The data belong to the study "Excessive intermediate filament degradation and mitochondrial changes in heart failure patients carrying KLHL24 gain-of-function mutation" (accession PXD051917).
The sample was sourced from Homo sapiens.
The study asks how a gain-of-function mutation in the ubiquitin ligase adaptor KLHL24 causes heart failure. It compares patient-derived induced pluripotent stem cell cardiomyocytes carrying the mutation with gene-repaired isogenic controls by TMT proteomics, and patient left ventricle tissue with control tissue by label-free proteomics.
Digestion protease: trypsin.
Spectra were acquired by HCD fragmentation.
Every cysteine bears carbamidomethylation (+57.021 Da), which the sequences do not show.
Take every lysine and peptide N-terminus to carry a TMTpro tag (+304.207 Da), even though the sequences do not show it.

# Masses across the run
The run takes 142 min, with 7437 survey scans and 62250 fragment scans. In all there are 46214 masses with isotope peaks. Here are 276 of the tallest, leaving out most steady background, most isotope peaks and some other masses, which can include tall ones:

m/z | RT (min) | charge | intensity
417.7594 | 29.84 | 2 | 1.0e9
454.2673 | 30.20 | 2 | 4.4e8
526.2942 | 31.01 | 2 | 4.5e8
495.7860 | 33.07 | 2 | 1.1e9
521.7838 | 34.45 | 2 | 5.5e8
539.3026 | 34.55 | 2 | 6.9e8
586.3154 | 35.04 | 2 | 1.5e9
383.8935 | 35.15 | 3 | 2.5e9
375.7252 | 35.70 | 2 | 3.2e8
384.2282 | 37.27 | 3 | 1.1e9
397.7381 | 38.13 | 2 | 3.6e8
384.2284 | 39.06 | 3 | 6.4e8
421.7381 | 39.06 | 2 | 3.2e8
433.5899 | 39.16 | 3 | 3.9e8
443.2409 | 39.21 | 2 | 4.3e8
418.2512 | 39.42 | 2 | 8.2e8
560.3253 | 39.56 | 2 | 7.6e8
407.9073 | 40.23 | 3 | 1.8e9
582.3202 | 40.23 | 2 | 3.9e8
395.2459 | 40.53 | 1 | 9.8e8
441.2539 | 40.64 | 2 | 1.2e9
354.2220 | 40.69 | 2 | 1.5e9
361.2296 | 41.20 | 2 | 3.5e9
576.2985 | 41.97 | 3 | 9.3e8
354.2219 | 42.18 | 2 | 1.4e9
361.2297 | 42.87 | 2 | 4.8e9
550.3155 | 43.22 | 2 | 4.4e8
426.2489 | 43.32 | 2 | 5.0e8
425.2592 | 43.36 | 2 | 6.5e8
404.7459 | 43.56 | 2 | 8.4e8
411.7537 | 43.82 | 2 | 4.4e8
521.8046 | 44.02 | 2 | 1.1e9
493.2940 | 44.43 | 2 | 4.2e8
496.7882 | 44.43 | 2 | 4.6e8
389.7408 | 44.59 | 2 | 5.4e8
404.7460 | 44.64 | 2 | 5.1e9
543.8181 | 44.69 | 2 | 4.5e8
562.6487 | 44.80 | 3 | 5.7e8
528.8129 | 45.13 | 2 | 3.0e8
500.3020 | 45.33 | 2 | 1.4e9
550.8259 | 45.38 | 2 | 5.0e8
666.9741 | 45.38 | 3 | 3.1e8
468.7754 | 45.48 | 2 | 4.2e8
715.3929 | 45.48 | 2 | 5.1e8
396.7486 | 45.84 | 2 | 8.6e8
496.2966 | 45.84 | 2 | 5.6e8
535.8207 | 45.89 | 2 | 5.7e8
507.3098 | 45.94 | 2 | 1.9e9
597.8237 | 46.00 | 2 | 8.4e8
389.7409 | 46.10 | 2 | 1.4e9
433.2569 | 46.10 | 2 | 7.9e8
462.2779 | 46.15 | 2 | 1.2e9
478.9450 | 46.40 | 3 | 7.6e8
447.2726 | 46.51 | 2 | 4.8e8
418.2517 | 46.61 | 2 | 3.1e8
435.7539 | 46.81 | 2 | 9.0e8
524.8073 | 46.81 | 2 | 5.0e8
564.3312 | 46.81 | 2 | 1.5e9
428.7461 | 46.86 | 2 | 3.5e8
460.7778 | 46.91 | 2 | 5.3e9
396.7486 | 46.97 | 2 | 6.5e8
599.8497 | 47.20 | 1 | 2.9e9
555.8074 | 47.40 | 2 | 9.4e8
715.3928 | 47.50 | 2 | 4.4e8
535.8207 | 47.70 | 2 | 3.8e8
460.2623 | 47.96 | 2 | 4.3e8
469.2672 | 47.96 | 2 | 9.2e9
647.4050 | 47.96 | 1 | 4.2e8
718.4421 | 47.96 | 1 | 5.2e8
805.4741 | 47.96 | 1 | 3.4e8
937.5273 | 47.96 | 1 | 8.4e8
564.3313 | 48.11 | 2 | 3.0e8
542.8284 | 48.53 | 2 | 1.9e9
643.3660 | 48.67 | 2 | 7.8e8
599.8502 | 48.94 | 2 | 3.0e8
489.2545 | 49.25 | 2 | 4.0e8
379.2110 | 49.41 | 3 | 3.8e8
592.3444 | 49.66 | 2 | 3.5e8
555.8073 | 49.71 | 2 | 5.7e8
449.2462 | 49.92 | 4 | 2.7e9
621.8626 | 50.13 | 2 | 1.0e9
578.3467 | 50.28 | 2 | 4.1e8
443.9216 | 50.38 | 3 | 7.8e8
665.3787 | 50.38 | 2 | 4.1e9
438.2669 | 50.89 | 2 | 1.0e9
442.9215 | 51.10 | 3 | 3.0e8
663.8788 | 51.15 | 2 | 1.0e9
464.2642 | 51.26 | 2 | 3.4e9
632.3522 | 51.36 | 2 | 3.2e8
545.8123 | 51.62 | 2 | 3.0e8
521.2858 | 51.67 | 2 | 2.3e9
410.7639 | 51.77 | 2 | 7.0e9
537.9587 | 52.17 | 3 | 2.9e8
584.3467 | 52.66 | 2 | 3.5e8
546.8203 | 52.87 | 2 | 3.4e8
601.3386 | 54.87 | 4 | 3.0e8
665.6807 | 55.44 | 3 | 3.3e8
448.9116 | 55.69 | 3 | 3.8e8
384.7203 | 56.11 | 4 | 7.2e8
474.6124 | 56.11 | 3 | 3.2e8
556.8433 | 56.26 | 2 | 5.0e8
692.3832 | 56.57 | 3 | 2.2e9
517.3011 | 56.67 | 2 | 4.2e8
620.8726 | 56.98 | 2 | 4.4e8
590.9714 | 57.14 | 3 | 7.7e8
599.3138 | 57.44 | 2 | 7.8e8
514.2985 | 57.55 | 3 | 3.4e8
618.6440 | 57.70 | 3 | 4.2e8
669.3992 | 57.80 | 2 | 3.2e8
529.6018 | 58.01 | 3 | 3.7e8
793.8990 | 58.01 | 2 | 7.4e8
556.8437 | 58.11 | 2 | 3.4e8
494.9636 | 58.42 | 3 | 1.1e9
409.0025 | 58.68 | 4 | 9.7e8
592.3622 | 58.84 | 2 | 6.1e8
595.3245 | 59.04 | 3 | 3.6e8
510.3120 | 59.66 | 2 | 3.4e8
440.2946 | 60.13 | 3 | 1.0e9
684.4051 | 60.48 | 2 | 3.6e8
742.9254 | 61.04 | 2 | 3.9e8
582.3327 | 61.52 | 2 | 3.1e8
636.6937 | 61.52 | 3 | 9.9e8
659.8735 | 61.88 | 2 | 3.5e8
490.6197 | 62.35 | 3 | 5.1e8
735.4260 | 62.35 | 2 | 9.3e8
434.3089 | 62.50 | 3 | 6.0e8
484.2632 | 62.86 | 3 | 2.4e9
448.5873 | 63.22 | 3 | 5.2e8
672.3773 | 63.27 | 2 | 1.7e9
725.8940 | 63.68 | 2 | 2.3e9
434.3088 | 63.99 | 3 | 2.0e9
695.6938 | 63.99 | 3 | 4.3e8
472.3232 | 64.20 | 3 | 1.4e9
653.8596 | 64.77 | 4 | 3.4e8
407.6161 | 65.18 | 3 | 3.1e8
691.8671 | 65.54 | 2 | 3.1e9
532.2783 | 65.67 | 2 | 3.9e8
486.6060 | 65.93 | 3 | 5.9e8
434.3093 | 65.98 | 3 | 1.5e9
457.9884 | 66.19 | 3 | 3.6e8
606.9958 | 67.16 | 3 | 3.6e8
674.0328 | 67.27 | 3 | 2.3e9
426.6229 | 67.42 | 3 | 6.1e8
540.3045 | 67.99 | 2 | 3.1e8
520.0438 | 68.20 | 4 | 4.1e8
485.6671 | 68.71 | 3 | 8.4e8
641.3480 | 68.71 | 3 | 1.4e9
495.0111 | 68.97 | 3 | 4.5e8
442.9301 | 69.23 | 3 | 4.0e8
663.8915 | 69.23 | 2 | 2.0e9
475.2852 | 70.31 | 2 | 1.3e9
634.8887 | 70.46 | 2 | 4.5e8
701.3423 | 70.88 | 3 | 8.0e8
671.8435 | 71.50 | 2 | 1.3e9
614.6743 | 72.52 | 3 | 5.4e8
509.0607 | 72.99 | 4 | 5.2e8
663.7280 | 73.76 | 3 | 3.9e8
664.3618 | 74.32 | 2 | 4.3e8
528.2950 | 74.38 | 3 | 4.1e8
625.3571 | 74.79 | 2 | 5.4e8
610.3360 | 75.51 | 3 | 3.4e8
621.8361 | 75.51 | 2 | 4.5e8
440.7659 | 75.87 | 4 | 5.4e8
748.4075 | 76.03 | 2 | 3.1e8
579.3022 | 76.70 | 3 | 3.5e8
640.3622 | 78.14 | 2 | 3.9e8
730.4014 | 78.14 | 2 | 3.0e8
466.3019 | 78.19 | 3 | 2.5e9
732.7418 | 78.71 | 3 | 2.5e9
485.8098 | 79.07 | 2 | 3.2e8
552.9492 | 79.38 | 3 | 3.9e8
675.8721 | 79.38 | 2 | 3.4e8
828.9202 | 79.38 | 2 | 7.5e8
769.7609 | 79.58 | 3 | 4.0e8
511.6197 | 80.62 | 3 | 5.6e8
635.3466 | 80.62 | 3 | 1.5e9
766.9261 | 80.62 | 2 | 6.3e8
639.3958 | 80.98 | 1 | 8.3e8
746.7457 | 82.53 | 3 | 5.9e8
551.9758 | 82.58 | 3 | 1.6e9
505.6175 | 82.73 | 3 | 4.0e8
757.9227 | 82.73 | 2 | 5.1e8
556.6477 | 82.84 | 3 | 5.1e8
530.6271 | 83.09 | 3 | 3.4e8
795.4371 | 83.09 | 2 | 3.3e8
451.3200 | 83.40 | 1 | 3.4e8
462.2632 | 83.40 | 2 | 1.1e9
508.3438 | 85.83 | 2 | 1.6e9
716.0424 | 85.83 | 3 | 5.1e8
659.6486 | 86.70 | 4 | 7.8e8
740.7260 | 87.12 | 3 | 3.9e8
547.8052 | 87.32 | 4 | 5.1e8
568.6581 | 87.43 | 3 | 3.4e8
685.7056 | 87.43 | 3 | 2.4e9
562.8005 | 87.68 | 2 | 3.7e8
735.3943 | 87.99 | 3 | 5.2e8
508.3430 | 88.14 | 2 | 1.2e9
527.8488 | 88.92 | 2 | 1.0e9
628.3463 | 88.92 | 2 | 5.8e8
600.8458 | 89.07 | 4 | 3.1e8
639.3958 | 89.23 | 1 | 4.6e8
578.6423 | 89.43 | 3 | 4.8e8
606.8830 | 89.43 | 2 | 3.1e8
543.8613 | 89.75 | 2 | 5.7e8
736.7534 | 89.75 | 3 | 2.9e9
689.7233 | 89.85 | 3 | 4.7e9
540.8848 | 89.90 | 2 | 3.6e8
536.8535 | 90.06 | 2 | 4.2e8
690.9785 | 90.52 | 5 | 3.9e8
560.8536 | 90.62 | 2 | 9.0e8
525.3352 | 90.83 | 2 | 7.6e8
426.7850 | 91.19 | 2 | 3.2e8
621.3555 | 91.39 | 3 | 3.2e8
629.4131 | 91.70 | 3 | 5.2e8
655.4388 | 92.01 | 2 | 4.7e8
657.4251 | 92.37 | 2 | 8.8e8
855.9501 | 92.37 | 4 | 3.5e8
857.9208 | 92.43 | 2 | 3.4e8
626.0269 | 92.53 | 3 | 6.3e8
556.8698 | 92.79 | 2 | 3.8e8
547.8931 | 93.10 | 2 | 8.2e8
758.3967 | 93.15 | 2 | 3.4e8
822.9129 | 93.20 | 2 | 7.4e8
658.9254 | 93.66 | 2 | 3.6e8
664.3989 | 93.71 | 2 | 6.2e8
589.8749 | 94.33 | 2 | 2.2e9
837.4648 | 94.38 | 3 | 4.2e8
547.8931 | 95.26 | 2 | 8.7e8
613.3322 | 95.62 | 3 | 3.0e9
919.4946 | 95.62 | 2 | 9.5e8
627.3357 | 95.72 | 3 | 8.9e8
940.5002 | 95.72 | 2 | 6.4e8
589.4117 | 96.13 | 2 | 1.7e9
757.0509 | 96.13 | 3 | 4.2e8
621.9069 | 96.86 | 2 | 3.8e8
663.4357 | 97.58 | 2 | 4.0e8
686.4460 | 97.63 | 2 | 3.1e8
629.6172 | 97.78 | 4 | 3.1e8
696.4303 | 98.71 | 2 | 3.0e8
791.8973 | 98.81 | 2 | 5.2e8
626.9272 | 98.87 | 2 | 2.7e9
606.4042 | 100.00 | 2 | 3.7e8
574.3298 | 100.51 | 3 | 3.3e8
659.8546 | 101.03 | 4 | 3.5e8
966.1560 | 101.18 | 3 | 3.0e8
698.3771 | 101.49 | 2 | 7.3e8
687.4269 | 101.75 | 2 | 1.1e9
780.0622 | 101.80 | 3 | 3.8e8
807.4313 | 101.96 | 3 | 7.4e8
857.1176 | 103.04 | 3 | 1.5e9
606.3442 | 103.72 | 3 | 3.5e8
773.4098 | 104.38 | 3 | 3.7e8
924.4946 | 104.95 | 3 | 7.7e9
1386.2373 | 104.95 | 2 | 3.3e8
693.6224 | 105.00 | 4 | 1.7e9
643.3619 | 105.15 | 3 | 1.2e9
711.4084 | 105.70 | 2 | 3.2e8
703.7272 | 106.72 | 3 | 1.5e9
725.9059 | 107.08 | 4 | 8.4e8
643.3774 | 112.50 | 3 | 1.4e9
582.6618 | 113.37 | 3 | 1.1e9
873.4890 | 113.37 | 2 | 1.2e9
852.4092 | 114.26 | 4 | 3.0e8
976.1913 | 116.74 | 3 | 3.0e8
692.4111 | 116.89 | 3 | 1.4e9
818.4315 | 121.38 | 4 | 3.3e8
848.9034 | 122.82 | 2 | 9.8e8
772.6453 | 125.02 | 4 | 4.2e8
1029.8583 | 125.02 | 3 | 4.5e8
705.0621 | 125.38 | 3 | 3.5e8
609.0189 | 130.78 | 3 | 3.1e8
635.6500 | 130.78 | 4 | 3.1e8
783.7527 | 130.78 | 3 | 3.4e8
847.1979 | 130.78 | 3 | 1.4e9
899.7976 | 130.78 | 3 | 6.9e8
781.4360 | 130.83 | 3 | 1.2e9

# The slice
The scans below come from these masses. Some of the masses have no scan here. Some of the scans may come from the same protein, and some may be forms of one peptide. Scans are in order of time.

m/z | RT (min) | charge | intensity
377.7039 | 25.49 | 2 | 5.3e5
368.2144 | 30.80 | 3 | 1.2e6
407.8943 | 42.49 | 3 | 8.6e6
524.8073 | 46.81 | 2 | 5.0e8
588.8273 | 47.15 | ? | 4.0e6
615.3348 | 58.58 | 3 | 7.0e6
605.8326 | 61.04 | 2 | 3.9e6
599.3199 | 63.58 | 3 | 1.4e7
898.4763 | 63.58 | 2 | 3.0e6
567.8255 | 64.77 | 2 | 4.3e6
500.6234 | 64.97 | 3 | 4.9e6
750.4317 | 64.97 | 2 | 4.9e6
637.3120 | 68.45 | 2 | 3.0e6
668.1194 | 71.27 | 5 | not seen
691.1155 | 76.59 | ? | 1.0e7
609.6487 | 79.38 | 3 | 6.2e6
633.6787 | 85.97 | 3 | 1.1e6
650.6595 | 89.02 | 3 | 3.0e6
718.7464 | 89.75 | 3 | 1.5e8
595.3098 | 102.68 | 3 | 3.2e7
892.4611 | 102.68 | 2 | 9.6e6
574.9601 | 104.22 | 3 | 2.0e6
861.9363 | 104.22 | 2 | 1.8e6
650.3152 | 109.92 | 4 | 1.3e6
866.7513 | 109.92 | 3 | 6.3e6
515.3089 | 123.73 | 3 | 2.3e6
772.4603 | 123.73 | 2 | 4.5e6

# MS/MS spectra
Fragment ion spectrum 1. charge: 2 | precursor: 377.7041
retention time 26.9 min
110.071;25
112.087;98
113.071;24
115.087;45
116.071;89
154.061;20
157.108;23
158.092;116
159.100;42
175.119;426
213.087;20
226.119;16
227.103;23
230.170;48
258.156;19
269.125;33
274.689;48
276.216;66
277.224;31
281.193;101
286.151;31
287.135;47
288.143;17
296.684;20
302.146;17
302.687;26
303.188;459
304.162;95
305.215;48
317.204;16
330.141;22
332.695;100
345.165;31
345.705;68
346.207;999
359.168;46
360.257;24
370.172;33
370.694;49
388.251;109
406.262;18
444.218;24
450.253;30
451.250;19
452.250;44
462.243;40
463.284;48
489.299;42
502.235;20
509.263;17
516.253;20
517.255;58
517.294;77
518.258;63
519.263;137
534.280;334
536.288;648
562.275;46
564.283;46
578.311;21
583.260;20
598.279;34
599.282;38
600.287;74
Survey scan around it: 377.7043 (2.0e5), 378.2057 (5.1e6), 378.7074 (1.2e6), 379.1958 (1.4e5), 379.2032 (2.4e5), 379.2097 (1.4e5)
Top candidate: unassigned

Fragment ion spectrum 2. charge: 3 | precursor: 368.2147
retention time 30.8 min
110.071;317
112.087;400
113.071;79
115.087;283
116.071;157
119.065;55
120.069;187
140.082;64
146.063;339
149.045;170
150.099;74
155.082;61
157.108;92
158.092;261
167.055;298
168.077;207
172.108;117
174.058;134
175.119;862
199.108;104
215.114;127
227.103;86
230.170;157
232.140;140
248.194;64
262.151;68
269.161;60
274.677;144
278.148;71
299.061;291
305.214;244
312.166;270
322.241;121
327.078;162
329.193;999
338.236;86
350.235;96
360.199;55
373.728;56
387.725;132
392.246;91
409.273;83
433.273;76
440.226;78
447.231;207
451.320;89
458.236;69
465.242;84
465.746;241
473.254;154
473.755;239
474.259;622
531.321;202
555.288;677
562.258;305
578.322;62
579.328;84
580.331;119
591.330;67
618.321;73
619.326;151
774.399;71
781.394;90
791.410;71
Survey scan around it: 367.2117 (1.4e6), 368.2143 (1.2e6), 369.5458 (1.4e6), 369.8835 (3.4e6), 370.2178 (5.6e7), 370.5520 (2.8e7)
Top candidate: SRPEPGR
Assignment confidence: confident, 99%
From: Serine/threonine-protein kinase MRCK alpha (CDC42BPA, Q5VT25)
Peaks accounted for: {"immonium R-NH3": 112.087, "y1-H2O": 157.108, "y1-NH3": 158.092, "y1": 175.119, "y2-NH3": 215.114, "y2": 232.140, "b2++": 274.677, "y5++": 278.148, "tag ion": 305.214, "y3-NH3": 312.166, "y3": 329.193, "b4++": 387.725, "b1": 392.246, "y4-H2O": 440.226, "y4": 458.236, "b2-NH3": 531.321, "y5": 555.288}

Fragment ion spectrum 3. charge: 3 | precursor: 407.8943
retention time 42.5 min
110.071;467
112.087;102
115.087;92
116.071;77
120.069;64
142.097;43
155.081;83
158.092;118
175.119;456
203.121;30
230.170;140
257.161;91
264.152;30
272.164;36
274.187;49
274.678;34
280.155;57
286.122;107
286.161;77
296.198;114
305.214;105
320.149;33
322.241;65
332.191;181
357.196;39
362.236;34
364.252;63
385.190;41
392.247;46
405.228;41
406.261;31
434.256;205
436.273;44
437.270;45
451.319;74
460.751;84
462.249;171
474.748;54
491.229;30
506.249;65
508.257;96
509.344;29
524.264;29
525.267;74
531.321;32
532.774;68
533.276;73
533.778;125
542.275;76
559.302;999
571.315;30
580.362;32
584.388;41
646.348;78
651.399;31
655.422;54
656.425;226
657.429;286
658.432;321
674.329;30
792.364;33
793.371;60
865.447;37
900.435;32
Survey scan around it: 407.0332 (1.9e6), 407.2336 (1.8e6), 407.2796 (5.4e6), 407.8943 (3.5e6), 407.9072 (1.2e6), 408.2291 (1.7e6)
Top candidate: SRDPGMVR
Assignment confidence: confident, 99%
From: DNA replication licensing factor MCM7 (MCM7, P33993)
Peaks accounted for: {"immonium R-NH3": 112.087, "y1-NH3": 158.092, "y1": 175.119, "y2-NH3": 257.161, "y2": 274.187, "b2++": 274.678, "y5++": 280.155, "internal PGM": 286.122, "tag ion": 305.214, "b3++": 332.191, "a1": 364.252, "internal PGMV": 385.190, "b1": 392.247, "y3": 405.228, "y4": 462.249, "b6++": 474.748, "b2-NH3": 531.321, "y5-NH3": 542.275, "y5": 559.302, "b3-NH3": 646.348, "y6": 674.329}

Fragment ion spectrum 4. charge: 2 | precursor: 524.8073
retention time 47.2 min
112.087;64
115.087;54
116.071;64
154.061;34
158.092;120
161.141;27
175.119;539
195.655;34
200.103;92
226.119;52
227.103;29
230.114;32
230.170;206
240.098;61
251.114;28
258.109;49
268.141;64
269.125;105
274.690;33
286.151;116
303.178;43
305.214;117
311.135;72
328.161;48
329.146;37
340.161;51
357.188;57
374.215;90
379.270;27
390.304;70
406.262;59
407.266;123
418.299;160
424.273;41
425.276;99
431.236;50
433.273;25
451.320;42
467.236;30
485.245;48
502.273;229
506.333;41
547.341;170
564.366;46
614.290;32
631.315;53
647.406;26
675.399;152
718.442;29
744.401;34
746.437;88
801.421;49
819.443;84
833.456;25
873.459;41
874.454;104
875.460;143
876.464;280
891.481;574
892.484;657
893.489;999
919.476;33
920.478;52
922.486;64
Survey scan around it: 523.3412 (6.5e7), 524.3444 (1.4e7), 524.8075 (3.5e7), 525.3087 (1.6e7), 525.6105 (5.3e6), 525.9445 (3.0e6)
Top candidate: IAEGAQR
Assignment confidence: likely, 65%
Not ruled out: AIEGAQR - unlikely, 10%
Fragments explained for the first candidate: {"immonium R-NH3": 112.087, "y1-NH3": 158.092, "y1": 175.119, "internal AEG-H2O": 240.098, "internal AEG": 258.109, "y2-NH3": 286.151, "y2": 303.178, "tag ion": 305.214, "internal AEGA": 329.146, "y3-NH3": 357.188, "y3": 374.215, "a1": 390.304, "b1": 418.299, "y4": 431.236, "y6-NH3": 614.290, "y6": 631.315, "a4": 647.406, "b4": 675.399, "a5": 718.442, "b5": 746.437}

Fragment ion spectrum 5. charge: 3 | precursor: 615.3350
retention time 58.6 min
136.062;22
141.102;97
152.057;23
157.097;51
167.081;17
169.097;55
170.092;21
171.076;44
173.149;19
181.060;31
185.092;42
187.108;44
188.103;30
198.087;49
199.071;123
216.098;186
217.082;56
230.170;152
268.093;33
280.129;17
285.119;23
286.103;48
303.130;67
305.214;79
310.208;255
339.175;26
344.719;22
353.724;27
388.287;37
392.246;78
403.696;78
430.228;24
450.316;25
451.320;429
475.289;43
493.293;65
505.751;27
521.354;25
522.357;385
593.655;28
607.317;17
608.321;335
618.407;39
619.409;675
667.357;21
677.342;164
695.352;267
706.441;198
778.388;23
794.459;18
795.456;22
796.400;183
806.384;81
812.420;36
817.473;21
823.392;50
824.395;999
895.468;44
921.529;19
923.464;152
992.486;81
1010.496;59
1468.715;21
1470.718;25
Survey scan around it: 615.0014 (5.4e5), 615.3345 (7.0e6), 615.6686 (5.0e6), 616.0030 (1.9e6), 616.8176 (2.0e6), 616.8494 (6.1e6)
Top candidate: STDSEVSQSPAK
Assignment confidence: confident, 99%
From: CCR4-NOT transcription complex subunit 3 (CNOT3, O75175)
Peaks accounted for: {"internal PA-CO": 141.102, "internal SP-CO": 157.097, "internal SP-H2O": 167.081, "internal PA": 169.097, "internal SP": 185.092, "internal VS": 187.108, "internal SQ-CO": 188.103, "internal SQ-H2O": 198.087, "internal TD-H2O": 199.071, "internal SQ": 216.098, "internal TD": 217.082, "internal SQS-H2O": 285.119, "internal SQS": 303.130, "tag ion": 305.214, "y3++": 310.208, "y4-H2O++": 344.719, "y4++": 353.724, "b1": 392.246, "y1": 451.320, "b2": 493.293, "y2": 522.357, "b3": 608.321, "y3": 619.409, "a4": 667.357, "b4-H2O": 677.342, "b4": 695.352, "y4": 706.441, "a5": 796.400, "b5-H2O": 806.384, "y5-NH3": 817.473, "b5": 824.395, "a6": 895.468, "y6": 921.529, "b6": 923.464, "b7-H2O": 992.486, "b7": 1010.496}

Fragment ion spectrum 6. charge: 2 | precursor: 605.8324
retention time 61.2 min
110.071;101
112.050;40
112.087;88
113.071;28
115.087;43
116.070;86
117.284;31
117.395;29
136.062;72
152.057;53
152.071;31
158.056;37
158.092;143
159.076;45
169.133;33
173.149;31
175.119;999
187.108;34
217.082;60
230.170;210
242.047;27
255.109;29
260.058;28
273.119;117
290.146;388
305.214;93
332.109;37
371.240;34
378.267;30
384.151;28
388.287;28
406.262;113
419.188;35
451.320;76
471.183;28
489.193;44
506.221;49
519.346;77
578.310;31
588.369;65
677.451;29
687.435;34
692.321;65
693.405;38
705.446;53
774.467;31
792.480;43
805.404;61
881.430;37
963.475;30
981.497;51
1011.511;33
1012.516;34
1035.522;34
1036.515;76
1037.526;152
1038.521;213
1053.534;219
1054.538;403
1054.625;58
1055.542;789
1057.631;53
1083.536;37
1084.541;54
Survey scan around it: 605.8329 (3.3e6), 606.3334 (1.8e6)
Top candidate: TLSVSEDR
Assignment confidence: confident, 99%
From: F-box/WD repeat-containing protein 2 (FBXW2, Q9UKT8)
Peaks accounted for: {"immonium R-NH3": 112.087, "y1-NH3": 158.092, "y1": 175.119, "y2-NH3": 273.119, "y2": 290.146, "tag ion": 305.214, "internal SED": 332.109, "a1": 378.267, "b1": 406.262, "y3": 419.188, "y4-NH3": 489.193, "y4": 506.221, "b2": 519.346, "b3-H2O": 588.369, "a4": 677.451, "b4-H2O": 687.435, "y6": 692.321, "b4": 705.446, "b5-H2O": 774.467, "b5": 792.480, "y7": 805.404}

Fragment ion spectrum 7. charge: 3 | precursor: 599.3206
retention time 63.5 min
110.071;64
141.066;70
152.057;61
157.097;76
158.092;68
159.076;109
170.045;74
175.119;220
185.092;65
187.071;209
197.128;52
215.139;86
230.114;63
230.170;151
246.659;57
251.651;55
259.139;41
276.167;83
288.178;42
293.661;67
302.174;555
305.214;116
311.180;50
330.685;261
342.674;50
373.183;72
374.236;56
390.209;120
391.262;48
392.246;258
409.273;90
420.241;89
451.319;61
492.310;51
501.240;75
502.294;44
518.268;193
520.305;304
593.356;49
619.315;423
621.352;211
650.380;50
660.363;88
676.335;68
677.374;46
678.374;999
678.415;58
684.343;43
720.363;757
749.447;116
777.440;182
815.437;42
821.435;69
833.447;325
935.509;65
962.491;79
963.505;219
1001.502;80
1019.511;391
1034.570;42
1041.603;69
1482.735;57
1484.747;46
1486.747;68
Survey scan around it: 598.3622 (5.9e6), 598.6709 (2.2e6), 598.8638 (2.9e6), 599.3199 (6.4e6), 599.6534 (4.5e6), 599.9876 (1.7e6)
Top candidate: SQTGVGELTTQNTR
Assignment confidence: confident, 99%
From: Exocyst complex component 4 (EXOC4, Q96A65)
Peaks accounted for: {"internal TG-H2O": 141.066, "internal GV": 157.097, "y1-NH3": 158.092, "internal TG": 159.076, "y1": 175.119, "internal GE": 187.071, "internal LT-H2O": 197.128, "internal LT": 215.139, "internal QT": 230.114, "y2-NH3": 259.139, "y2": 276.167, "tag ion": 305.214, "y3-NH3": 373.183, "y3": 390.209, "b1": 392.246, "a2": 492.310, "y4-NH3": 501.240, "b2-H2O": 502.294, "y4": 518.268, "b2": 520.305, "a3": 593.356, "y5": 619.315, "b3": 621.352, "a4": 650.380, "b4-H2O": 660.363, "b4": 678.374, "y6": 720.363, "a5": 749.447, "b5": 777.440, "y7-H2O": 815.437, "y7": 833.447, "a7": 935.509, "y8": 962.491, "b7": 963.505, "y9-H2O": 1001.502, "y9": 1019.511}

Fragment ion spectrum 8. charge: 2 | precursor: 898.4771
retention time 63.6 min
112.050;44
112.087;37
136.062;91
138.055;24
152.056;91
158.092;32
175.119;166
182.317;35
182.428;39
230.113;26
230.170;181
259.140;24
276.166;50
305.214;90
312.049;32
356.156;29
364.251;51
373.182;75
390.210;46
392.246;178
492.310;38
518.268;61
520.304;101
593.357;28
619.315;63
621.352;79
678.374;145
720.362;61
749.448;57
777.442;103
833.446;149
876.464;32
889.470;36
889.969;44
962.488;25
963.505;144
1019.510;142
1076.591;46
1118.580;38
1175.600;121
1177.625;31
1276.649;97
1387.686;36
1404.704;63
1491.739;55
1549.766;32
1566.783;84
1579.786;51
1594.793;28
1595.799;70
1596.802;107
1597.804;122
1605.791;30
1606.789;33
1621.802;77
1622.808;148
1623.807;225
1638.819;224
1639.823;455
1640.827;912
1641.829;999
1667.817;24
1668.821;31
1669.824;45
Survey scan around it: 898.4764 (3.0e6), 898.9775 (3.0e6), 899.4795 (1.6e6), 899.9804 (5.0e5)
The same neutral mass as scan 7, at another charge and at about the same time. The peaks in common include scan 7's y2, y3, y4, y5, y6, y7, y8 and y9.
Top candidate: SQTGVGELTTQNTR
Assignment confidence: confident, 99%
From: Exocyst complex component 4 (EXOC4, Q96A65)
Peaks accounted for: {"immonium R-NH3": 112.087, "y1-NH3": 158.092, "y1": 175.119, "y2-NH3": 259.140, "y2": 276.166, "tag ion": 305.214, "a1": 364.251, "y3-NH3": 373.182, "y3": 390.210, "b1": 392.246, "a2": 492.310, "y4": 518.268, "b2": 520.304, "a3": 593.357, "y5": 619.315, "b3": 621.352, "b4": 678.374, "y6": 720.362, "a5": 749.448, "b5": 777.442, "y7": 833.446, "parent-H2O++": 889.470, "parent-NH3++": 889.969, "y8": 962.488, "b7": 963.505, "y9": 1019.510, "b8": 1076.591, "y10": 1118.580, "y11": 1175.600, "y12": 1276.649, "y13-NH3": 1387.686, "y13": 1404.704}

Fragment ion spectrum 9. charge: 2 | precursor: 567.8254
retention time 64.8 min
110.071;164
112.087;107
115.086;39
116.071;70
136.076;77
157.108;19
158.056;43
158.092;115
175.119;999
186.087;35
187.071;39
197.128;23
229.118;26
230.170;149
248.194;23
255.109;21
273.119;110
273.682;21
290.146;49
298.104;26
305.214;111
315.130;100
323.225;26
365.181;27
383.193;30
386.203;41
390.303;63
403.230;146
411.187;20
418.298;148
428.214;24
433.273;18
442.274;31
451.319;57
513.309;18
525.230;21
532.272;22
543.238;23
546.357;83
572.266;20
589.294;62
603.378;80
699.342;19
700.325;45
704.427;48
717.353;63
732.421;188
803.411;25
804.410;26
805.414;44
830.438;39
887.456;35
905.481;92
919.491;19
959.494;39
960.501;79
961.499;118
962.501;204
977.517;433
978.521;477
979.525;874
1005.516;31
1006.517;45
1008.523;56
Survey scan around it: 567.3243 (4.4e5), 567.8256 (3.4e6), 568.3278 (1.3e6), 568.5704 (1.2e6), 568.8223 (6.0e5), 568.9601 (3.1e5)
Top candidate: LQGEIDR
Assignment confidence: probable, 85%
Not ruled out: LQGELDR - unlikely, 10%
From: CCR4-NOT transcription complex subunit 3 (CNOT3, O75175) (or a close relative)
Fragments explained for the first candidate: {"immonium R-NH3": 112.087, "y1-H2O": 157.108, "y1-NH3": 158.092, "y1": 175.119, "y2-NH3": 273.119, "y2": 290.146, "tag ion": 305.214, "internal QGE": 315.130, "y3-NH3": 386.203, "a1": 390.303, "y3": 403.230, "b1": 418.298, "internal QGEI": 428.214, "y4": 532.272, "b2": 546.357, "y5-NH3": 572.266, "y5": 589.294, "b3": 603.378, "y6-H2O": 699.342, "y6-NH3": 700.325, "a4": 704.427, "y6": 717.353, "b4": 732.421}

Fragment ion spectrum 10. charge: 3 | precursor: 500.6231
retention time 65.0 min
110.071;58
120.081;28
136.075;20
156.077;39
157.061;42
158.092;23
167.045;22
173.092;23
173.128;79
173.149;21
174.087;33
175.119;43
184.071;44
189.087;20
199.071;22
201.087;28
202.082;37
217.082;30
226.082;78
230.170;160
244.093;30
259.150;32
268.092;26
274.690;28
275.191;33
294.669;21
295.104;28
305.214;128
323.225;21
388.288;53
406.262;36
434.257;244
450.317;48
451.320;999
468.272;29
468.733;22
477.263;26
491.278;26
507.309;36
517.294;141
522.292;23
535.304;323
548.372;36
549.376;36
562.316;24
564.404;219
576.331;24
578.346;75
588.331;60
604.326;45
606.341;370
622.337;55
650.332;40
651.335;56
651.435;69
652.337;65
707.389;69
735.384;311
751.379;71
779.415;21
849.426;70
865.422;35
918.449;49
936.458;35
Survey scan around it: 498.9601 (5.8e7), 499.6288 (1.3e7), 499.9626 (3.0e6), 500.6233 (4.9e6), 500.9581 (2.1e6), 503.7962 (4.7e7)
Top candidate: ETAENSLK
Assignment confidence: confident, 98%
From: Heat shock protein 105 kDa (HSPH1, Q92598)
Peaks accounted for: {"internal TA": 173.092, "internal NS-CO": 174.087, "internal NS-H2O": 184.071, "internal AE": 201.087, "internal NS": 202.082, "internal EN-H2O": 226.082, "internal EN": 244.093, "tag ion": 305.214, "a1": 406.262, "b1": 434.257, "y1": 451.320, "a2": 507.309, "b2-H2O": 517.294, "b2": 535.304, "y2": 564.404, "a3": 578.346, "b3-H2O": 588.331, "b3": 606.341, "y3": 651.435, "a4": 707.389, "b4": 735.384, "b5": 849.426, "b6-H2O": 918.449, "b6": 936.458}

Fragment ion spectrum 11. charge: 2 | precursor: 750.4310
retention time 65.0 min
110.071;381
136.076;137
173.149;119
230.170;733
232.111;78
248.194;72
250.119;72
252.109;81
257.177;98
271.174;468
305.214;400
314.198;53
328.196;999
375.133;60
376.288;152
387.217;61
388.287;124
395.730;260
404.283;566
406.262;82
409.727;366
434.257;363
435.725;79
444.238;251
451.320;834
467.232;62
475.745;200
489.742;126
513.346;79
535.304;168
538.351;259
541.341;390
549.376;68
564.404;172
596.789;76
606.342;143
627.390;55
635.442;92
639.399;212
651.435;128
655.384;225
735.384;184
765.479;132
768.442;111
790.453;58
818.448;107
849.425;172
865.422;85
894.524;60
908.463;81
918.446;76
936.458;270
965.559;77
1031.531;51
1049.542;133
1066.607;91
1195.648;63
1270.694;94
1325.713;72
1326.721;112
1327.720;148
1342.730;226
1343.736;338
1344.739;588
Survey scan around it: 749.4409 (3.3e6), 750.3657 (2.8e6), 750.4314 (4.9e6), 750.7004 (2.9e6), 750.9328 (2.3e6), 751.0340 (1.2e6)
Same neutral mass as scan 10, in a different charge state and at about the same time. Recurring here: scan 10's b2, b3, b4, b5, b6, y1, y2 and y3.
Top candidate: ETAENSLK
Assignment confidence: confident, 99%
From: Heat shock protein 105 kDa (HSPH1, Q92598)
Peaks accounted for: {"tag ion": 305.214, "a1": 406.262, "b1": 434.257, "y1": 451.320, "b2": 535.304, "y2": 564.404, "b3": 606.342, "y3": 651.435, "b4": 735.384, "y4": 765.479, "b5": 849.425, "y5": 894.524, "a6": 908.463, "b6-H2O": 918.446, "b6": 936.458, "y6": 965.559, "b7-H2O": 1031.531, "b7": 1049.542, "y7": 1066.607}
Likely interfering peptide: VHNYCVDCEETSK (3+, m/z 750.36): y2 538.351, b2 541.341, y3 639.399, b3 655.384, y4 768.442, b4 818.448

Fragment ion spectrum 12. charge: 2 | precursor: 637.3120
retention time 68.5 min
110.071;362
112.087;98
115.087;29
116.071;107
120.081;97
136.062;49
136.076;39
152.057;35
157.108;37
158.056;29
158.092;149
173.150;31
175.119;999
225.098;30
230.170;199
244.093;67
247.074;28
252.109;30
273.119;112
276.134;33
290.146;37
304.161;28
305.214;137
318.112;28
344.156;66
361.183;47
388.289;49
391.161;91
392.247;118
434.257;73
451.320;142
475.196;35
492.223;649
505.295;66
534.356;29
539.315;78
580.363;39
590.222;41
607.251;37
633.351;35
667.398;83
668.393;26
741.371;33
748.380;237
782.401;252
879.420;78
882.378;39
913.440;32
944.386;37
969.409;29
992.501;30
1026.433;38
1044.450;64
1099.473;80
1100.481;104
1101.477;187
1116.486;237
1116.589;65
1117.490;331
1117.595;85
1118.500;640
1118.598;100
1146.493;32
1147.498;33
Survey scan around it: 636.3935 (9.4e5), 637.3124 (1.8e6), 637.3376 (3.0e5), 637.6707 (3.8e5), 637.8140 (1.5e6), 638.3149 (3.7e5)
Top candidate: SFQDMADR
Assignment confidence: confident, 99%
From: Exocyst complex component 4 (EXOC4, Q96A65)
Peaks accounted for: {"immonium R-NH3": 112.087, "immonium F": 120.081, "y1-H2O": 157.108, "y1-NH3": 158.092, "y1": 175.119, "y2-NH3": 273.119, "y2": 290.146, "tag ion": 305.214, "internal DMA": 318.112, "y3-NH3": 344.156, "y3": 361.183, "internal FQD": 391.161, "b1": 392.247, "y4-NH3": 475.196, "y4": 492.223, "b2": 539.315, "y5-NH3": 590.222, "y5": 607.251, "b4": 782.401, "y7": 882.378, "b5": 913.440}
Likely interfering peptide: EAQDMLNHSEK (3+, m/z 637.34): y1 451.320, b2 505.295, y2 580.363, b3 633.351, y3 667.398, b4 748.380, b5 879.420, b6 992.501

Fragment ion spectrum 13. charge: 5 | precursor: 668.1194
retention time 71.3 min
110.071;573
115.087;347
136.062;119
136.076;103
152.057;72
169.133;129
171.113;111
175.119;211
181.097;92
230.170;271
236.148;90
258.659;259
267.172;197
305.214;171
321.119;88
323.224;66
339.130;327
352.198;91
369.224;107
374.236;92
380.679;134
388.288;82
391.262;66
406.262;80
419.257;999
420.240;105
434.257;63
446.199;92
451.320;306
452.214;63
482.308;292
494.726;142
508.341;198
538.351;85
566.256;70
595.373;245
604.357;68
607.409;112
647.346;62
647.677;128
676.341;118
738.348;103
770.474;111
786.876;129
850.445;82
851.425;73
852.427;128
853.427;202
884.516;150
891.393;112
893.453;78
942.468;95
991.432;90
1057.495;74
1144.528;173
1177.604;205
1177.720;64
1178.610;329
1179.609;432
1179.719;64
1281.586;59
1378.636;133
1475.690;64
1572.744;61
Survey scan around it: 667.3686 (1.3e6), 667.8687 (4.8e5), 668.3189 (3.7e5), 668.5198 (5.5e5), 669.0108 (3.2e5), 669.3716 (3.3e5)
Top candidate: NPCPTPPYHHQMPPPHSDTVEFYQR
Assignment confidence: probable, 90%
From: CCR4-NOT transcription complex subunit 3 (CNOT3, O75175)
Peaks accounted for: {"immonium H": 110.071, "immonium Y": 136.076, "y1": 175.119, "tag ion": 305.214, "a1": 391.262, "b1": 419.257, "b3": 676.341, "y12++": 738.348, "y13++": 786.876, "y7": 942.468, "y8": 1057.495, "y9": 1144.528, "y10": 1281.586, "y11": 1378.636, "y12": 1475.690, "y13": 1572.744}

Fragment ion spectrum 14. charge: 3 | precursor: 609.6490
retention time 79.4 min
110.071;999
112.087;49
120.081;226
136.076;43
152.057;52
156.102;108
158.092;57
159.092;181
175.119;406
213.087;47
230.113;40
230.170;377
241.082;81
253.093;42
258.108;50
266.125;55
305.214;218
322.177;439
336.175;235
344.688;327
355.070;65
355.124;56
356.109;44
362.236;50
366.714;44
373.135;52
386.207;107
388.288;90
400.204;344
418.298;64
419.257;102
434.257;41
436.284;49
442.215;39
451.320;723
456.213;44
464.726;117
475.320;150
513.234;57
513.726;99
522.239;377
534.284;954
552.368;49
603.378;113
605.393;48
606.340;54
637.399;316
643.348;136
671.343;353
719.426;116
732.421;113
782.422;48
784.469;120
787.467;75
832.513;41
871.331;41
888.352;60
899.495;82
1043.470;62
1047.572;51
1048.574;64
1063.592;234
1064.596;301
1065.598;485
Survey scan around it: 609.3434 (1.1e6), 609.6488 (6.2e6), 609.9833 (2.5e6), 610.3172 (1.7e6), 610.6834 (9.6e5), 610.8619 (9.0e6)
Top candidate: NDHQEDFWK
Assignment confidence: confident, 99%
From: Aminopeptidase B (RNPEP, Q9H4A4)
Peaks accounted for: {"immonium H": 110.071, "immonium F": 120.081, "immonium W": 159.092, "internal QE-CO": 230.113, "internal DH": 253.093, "internal QE": 258.108, "internal HQ": 266.125, "tag ion": 305.214, "b3++": 336.175, "internal QED-H2O": 355.124, "internal QED": 373.135, "b4++": 400.204, "b1": 419.257, "y1": 451.320, "b5-NH3++": 456.213, "b5++": 464.726, "b6-H2O++": 513.234, "b6-NH3++": 513.726, "b6++": 522.239, "b2": 534.284, "y2": 637.399, "a3": 643.348, "b3": 671.343, "y3": 784.469, "y4": 899.495, "b6": 1043.470}

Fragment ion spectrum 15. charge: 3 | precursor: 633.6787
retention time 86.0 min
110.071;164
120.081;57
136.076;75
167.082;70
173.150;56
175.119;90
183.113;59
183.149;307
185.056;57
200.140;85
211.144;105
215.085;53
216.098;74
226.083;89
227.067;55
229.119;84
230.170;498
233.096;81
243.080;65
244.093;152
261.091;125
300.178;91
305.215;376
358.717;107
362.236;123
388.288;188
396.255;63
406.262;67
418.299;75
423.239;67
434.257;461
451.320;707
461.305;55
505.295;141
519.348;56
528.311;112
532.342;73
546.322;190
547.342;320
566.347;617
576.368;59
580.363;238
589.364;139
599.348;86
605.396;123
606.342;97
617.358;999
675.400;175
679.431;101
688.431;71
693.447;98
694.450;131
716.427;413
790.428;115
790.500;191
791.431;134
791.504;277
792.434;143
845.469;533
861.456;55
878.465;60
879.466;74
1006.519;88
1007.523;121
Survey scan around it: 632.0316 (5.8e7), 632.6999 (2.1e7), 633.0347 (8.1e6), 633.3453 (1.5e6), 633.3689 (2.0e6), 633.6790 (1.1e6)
Top candidate: GPSAVEMENIDK at M+1
Assignment confidence: confident, 99%
From: Dyslexia-associated protein KIAA0319 (KIAA0319, Q5VV43)
Peaks accounted for: {"tag ion": 305.215, "b1": 362.236, "y1": 451.320, "b3-H2O": 528.311, "b3": 546.322, "y2": 566.347, "a4": 589.364, "b4-H2O": 599.348, "b4": 617.358, "y3": 679.431, "a5": 688.431, "b5": 716.427, "b6": 845.469}

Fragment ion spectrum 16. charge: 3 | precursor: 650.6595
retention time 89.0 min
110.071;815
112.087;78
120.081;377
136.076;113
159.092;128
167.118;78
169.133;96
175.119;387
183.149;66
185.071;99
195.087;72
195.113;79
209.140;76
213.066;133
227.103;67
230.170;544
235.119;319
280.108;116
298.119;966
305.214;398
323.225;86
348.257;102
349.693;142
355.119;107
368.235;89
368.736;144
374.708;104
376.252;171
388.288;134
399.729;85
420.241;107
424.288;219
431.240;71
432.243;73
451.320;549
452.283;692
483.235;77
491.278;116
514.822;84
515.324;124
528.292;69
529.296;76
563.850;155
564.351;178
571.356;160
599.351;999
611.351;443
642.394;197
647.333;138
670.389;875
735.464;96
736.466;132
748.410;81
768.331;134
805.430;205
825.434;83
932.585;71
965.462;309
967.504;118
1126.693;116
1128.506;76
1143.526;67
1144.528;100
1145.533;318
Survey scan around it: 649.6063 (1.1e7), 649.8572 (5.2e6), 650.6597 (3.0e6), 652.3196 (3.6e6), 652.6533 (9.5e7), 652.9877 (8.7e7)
Top candidate: not identified

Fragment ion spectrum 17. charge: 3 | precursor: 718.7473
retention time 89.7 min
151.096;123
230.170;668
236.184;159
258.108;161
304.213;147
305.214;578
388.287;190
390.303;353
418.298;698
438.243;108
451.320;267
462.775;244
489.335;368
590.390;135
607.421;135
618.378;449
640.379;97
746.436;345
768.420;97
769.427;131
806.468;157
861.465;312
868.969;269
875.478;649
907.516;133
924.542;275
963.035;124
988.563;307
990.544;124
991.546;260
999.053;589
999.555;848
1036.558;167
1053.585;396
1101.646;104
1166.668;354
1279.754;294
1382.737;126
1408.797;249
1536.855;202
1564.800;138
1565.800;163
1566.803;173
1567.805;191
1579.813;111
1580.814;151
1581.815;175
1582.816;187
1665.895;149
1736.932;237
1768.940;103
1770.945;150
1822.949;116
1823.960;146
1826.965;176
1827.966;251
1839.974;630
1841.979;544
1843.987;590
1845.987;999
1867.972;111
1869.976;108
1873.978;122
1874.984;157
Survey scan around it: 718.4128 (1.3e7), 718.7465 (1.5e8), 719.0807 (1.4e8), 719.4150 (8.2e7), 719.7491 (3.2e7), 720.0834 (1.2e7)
Top candidate: not identified

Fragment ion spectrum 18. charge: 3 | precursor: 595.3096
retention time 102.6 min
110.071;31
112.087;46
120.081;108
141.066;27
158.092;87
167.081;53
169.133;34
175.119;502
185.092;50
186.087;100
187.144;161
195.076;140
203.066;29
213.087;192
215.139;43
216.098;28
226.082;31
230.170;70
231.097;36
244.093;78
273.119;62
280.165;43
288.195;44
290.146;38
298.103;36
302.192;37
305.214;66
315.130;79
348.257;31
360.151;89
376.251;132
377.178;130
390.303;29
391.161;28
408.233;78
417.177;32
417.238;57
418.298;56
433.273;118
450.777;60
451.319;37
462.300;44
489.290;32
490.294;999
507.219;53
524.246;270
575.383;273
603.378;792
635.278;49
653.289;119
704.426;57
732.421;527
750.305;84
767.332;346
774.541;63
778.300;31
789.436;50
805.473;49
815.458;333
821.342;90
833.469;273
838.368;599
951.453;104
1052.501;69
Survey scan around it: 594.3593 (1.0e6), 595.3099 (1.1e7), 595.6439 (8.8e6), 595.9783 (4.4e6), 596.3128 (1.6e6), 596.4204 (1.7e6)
Top candidate: AGGIETIANEFSDR
Assignment confidence: confident, 99%
From: Heat shock protein 105 kDa (HSPH1, Q92598)
Peaks accounted for: {"immonium R-NH3": 112.087, "immonium F": 120.081, "y1-NH3": 158.092, "y1": 175.119, "internal AN": 186.087, "internal TI-CO": 187.144, "internal SD": 203.066, "internal ET-H2O": 213.087, "internal TI": 215.139, "internal NE-CO": 216.098, "internal NE-H2O": 226.082, "internal ET": 231.097, "internal NE": 244.093, "y2-NH3": 273.119, "y2": 290.146, "tag ion": 305.214, "internal ANE": 315.130, "a1": 348.257, "y3-NH3": 360.151, "b1": 376.251, "y3": 377.178, "internal NEF": 391.161, "b2": 433.273, "a3": 462.300, "b3": 490.294, "y4-NH3": 507.219, "y4": 524.246, "a4": 575.383, "b4": 603.378, "y5-H2O": 635.278, "y5": 653.289, "a5": 704.426, "b5": 732.421, "y6-NH3": 750.305, "y6": 767.332, "a6": 805.473, "b6-H2O": 815.458, "y7-NH3": 821.342, "b6": 833.469, "y7": 838.368, "y8": 951.453, "y9": 1052.501}

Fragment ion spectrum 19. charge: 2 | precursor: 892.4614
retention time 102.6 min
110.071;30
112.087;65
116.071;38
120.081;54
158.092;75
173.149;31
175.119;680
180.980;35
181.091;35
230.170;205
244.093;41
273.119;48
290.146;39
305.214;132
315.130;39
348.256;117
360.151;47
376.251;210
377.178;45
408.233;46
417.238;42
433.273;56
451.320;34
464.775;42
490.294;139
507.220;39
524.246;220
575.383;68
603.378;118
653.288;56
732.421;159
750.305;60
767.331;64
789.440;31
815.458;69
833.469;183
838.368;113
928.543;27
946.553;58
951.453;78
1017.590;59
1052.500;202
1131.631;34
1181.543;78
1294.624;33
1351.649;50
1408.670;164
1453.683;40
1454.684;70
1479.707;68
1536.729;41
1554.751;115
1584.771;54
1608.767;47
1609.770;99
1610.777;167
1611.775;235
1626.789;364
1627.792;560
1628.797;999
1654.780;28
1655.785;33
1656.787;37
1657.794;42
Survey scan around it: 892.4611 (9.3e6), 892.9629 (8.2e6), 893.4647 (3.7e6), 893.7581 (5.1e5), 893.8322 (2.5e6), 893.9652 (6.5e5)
Same neutral mass as scan 18, in a different charge state and at about the same time. Shared peaks include scan 18's y2, y3, y4, y5, y6, y7, y8 and y9.
Top candidate: AGGIETIANEFSDR
Assignment confidence: confident, 99%
From: Heat shock protein 105 kDa (HSPH1, Q92598)
Peaks accounted for: {"immonium R-NH3": 112.087, "immonium F": 120.081, "y1-NH3": 158.092, "y1": 175.119, "internal NE": 244.093, "y2-NH3": 273.119, "y2": 290.146, "tag ion": 305.214, "internal ANE": 315.130, "a1": 348.256, "y3-NH3": 360.151, "b1": 376.251, "y3": 377.178, "b2": 433.273, "b3": 490.294, "y4-NH3": 507.220, "y4": 524.246, "a4": 575.383, "b4": 603.378, "y5": 653.288, "b5": 732.421, "y6-NH3": 750.305, "y6": 767.331, "b6-H2O": 815.458, "b6": 833.469, "y7": 838.368, "b7-H2O": 928.543, "b7": 946.553, "y8": 951.453, "b8": 1017.590, "y9": 1052.500, "b9": 1131.631, "y10": 1181.543, "y11": 1294.624, "y12": 1351.649, "y13": 1408.670}

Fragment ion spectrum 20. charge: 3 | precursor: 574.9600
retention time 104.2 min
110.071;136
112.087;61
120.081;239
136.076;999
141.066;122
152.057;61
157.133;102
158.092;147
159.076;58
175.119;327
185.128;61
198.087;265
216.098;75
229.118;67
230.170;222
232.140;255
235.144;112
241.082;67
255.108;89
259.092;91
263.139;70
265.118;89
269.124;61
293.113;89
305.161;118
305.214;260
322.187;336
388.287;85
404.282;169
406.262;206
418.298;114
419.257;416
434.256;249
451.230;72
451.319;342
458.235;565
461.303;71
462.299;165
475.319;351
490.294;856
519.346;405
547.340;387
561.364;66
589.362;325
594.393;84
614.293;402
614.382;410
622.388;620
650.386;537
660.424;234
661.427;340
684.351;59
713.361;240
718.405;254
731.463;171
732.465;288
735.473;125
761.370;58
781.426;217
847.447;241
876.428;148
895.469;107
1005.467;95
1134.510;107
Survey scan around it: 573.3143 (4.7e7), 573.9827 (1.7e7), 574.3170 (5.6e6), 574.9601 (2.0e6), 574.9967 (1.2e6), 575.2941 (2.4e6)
Top candidate: NAVEEYVYEFR
Assignment confidence: confident, 99%
From: Heat shock protein 105 kDa (HSPH1, Q92598)
Peaks accounted for: {"immonium R-NH3": 112.087, "immonium F": 120.081, "immonium Y": 136.076, "y1-NH3": 158.092, "y1": 175.119, "y2-NH3": 305.161, "tag ion": 305.214, "y2": 322.187, "b1": 419.257, "y3": 451.230, "a2": 462.299, "b2": 490.294, "a3": 561.364, "b3": 589.362, "y4": 614.293, "y5": 713.361, "b4": 718.405, "b5": 847.447, "y6": 876.428, "y7": 1005.467, "y8": 1134.510}

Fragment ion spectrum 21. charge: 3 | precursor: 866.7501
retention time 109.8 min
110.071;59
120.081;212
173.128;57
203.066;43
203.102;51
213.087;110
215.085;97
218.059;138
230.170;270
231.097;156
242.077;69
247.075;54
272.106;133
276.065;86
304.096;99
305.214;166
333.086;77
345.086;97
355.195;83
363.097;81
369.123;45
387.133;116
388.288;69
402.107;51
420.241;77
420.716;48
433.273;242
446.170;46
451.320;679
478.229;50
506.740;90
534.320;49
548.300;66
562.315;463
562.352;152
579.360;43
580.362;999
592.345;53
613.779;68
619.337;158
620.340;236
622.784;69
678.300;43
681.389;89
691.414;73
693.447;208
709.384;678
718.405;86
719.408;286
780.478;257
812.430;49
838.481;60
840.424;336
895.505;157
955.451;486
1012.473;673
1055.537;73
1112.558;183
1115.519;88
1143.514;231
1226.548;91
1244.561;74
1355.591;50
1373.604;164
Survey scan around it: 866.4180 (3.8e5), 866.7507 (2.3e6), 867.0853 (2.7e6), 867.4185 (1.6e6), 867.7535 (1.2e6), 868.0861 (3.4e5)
Top candidate: QEFMDGMTELGCDSIEK
Assignment confidence: confident, 99%
From: DCN1-like protein 1 (DCUN1D1, Q96GG9)
Peaks accounted for: {"immonium F": 120.081, "internal DS": 203.066, "internal TE-CO": 203.102, "internal TE-H2O": 213.087, "internal GC": 218.059, "internal TE": 231.097, "internal MD": 247.075, "internal CD": 276.065, "internal MDG": 304.096, "tag ion": 305.214, "internal GCD": 333.086, "internal CDS-H2O": 345.086, "internal CDS": 363.097, "b1": 433.273, "internal LGCD": 446.170, "y1": 451.320, "a2": 534.320, "b2": 562.315, "y2-H2O": 562.352, "y2": 580.362, "a3": 681.389, "y3": 693.447, "b3": 709.384, "y4": 780.478, "a4": 812.430, "b4": 840.424, "y5": 895.505, "b5": 955.451, "b6": 1012.473, "y6": 1055.537, "y7": 1112.558, "a7": 1115.519, "b7": 1143.514, "b8-H2O": 1226.548, "b8": 1244.561, "b9-H2O": 1355.591, "b9": 1373.604}

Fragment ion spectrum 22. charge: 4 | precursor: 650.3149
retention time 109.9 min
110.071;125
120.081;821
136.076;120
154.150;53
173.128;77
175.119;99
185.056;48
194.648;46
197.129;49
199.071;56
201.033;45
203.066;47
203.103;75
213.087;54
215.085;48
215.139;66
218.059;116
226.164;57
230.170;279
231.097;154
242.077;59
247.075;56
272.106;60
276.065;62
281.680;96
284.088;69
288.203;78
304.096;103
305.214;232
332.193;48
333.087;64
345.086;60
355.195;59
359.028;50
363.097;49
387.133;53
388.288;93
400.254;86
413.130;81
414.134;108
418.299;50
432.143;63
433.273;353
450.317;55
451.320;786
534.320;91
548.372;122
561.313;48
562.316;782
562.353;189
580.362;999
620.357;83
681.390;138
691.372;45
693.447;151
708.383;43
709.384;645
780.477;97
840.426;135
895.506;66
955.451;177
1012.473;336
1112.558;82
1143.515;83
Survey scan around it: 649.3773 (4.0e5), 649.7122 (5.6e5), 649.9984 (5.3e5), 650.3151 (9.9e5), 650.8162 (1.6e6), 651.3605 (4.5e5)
Same neutral mass as scan 21, in a different charge state and at about the same time. Shared peaks include scan 21's b6, b7, y1, y2, y3, y4, y5 and y7.
Top candidate: QEFMDGMTELGCDSIEK
Assignment confidence: confident, 99%
From: DCN1-like protein 1 (DCUN1D1, Q96GG9)
Peaks accounted for: {"immonium F": 120.081, "internal DS-H2O": 185.056, "internal DS": 203.066, "internal TE-CO": 203.103, "internal TE-H2O": 213.087, "internal GC": 218.059, "y1++": 226.164, "internal TE": 231.097, "internal MD": 247.075, "internal CD": 276.065, "y2-H2O++": 281.680, "internal MDG": 304.096, "tag ion": 305.214, "internal GCD": 333.087, "internal CDS-H2O": 345.086, "internal CDS": 363.097, "b1": 433.273, "y1": 451.320, "a2": 534.320, "b2": 562.316, "y2-H2O": 562.353, "y2": 580.362, "a3": 681.390, "b3-H2O": 691.372, "y3": 693.447, "b3": 709.384, "y4": 780.477, "b4": 840.426, "y5": 895.506, "b5": 955.451, "b6": 1012.473, "y7": 1112.558, "b7": 1143.515}

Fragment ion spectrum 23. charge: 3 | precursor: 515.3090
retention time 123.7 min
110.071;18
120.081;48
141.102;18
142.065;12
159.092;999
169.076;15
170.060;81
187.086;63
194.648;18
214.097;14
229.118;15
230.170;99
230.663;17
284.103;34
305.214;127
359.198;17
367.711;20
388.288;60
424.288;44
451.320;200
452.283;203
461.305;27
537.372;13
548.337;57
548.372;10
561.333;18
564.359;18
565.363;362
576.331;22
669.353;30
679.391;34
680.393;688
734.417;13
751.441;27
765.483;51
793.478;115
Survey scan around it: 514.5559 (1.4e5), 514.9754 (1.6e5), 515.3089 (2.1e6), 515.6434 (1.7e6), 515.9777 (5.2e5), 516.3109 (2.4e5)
Top candidate: FLDLWNK
Assignment confidence: probable, 95%
From: DCN1-like protein 1 (DCUN1D1, Q96GG9)
Peaks accounted for: {"immonium F": 120.081, "immonium W": 159.092, "internal LD": 229.118, "tag ion": 305.214, "y3-NH3++": 367.711, "a1": 424.288, "y1": 451.320, "b1": 452.283, "a2": 537.372, "y2-NH3": 548.337, "b2": 565.363, "b3": 680.393, "y3-NH3": 734.417, "y3": 751.441, "a4": 765.483, "b4": 793.478}

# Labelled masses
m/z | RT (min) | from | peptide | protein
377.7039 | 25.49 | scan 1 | unassigned | -
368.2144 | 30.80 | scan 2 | SRPEPGR | CDC42BPA
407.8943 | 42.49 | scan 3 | SRDPGMVR | MCM7
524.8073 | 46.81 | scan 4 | IAEGAQR (uncertain) | -
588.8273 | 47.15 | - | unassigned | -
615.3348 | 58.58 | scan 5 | STDSEVSQSPAK | CNOT3
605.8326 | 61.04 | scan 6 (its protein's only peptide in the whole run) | TLSVSEDR | FBXW2 (rests on one peptide)
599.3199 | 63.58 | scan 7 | SQTGVGELTTQNTR | EXOC4
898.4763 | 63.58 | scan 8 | SQTGVGELTTQNTR | EXOC4
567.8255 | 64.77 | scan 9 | LQGEIDR | CNOT3 (or a close relative)
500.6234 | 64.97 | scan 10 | ETAENSLK | HSPH1
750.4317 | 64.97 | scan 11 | ETAENSLK | HSPH1
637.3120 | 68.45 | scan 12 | SFQDMADR | EXOC4
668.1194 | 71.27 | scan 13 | NPCPTPPYHHQMPPPHSDTVEFYQR | CNOT3
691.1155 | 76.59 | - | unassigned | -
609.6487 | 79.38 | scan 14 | NDHQEDFWK | RNPEP
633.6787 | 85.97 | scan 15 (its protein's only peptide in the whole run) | GPSAVEMENIDK at M+1 | KIAA0319 (rests on one peptide)
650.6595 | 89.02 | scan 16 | unassigned | -
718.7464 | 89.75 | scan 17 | unassigned | -
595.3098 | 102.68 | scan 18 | AGGIETIANEFSDR | HSPH1
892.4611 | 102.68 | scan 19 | AGGIETIANEFSDR | HSPH1
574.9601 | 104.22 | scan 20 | NAVEEYVYEFR | HSPH1
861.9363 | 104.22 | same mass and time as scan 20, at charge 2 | NAVEEYVYEFR | HSPH1
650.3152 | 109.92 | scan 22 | QEFMDGMTELGCDSIEK | DCUN1D1
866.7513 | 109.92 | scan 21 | QEFMDGMTELGCDSIEK | DCUN1D1
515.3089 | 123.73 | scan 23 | FLDLWNK | DCUN1D1
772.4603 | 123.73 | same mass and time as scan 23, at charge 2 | FLDLWNK | DCUN1D1

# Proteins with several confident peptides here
- Scans 5, 9 and 13: 3 peptides of CCR4-NOT transcription complex subunit 3 (CNOT3, O75175). These scans cover residues 7-13, 291-302 and 641-665 of its 753 residues. 1 of the peptides could also come from a close relative.
- Scans 7, 8 and 12: 2 peptides of Exocyst complex component 4 (EXOC4, Q96A65). These scans cover residues 766-773 and 935-948 of its 974 residues.
- Scans 10, 11, 18, 19 and 20: 3 peptides of Heat shock protein 105 kDa (HSPH1, Q92598). These scans cover residues 20-33, 127-134 and 636-646 of its 858 residues.
- Scans 21, 22 and 23: 2 peptides of DCN1-like protein 1 (DCUN1D1, Q96GG9). These scans cover residues 120-136 and 192-198 of its 259 residues.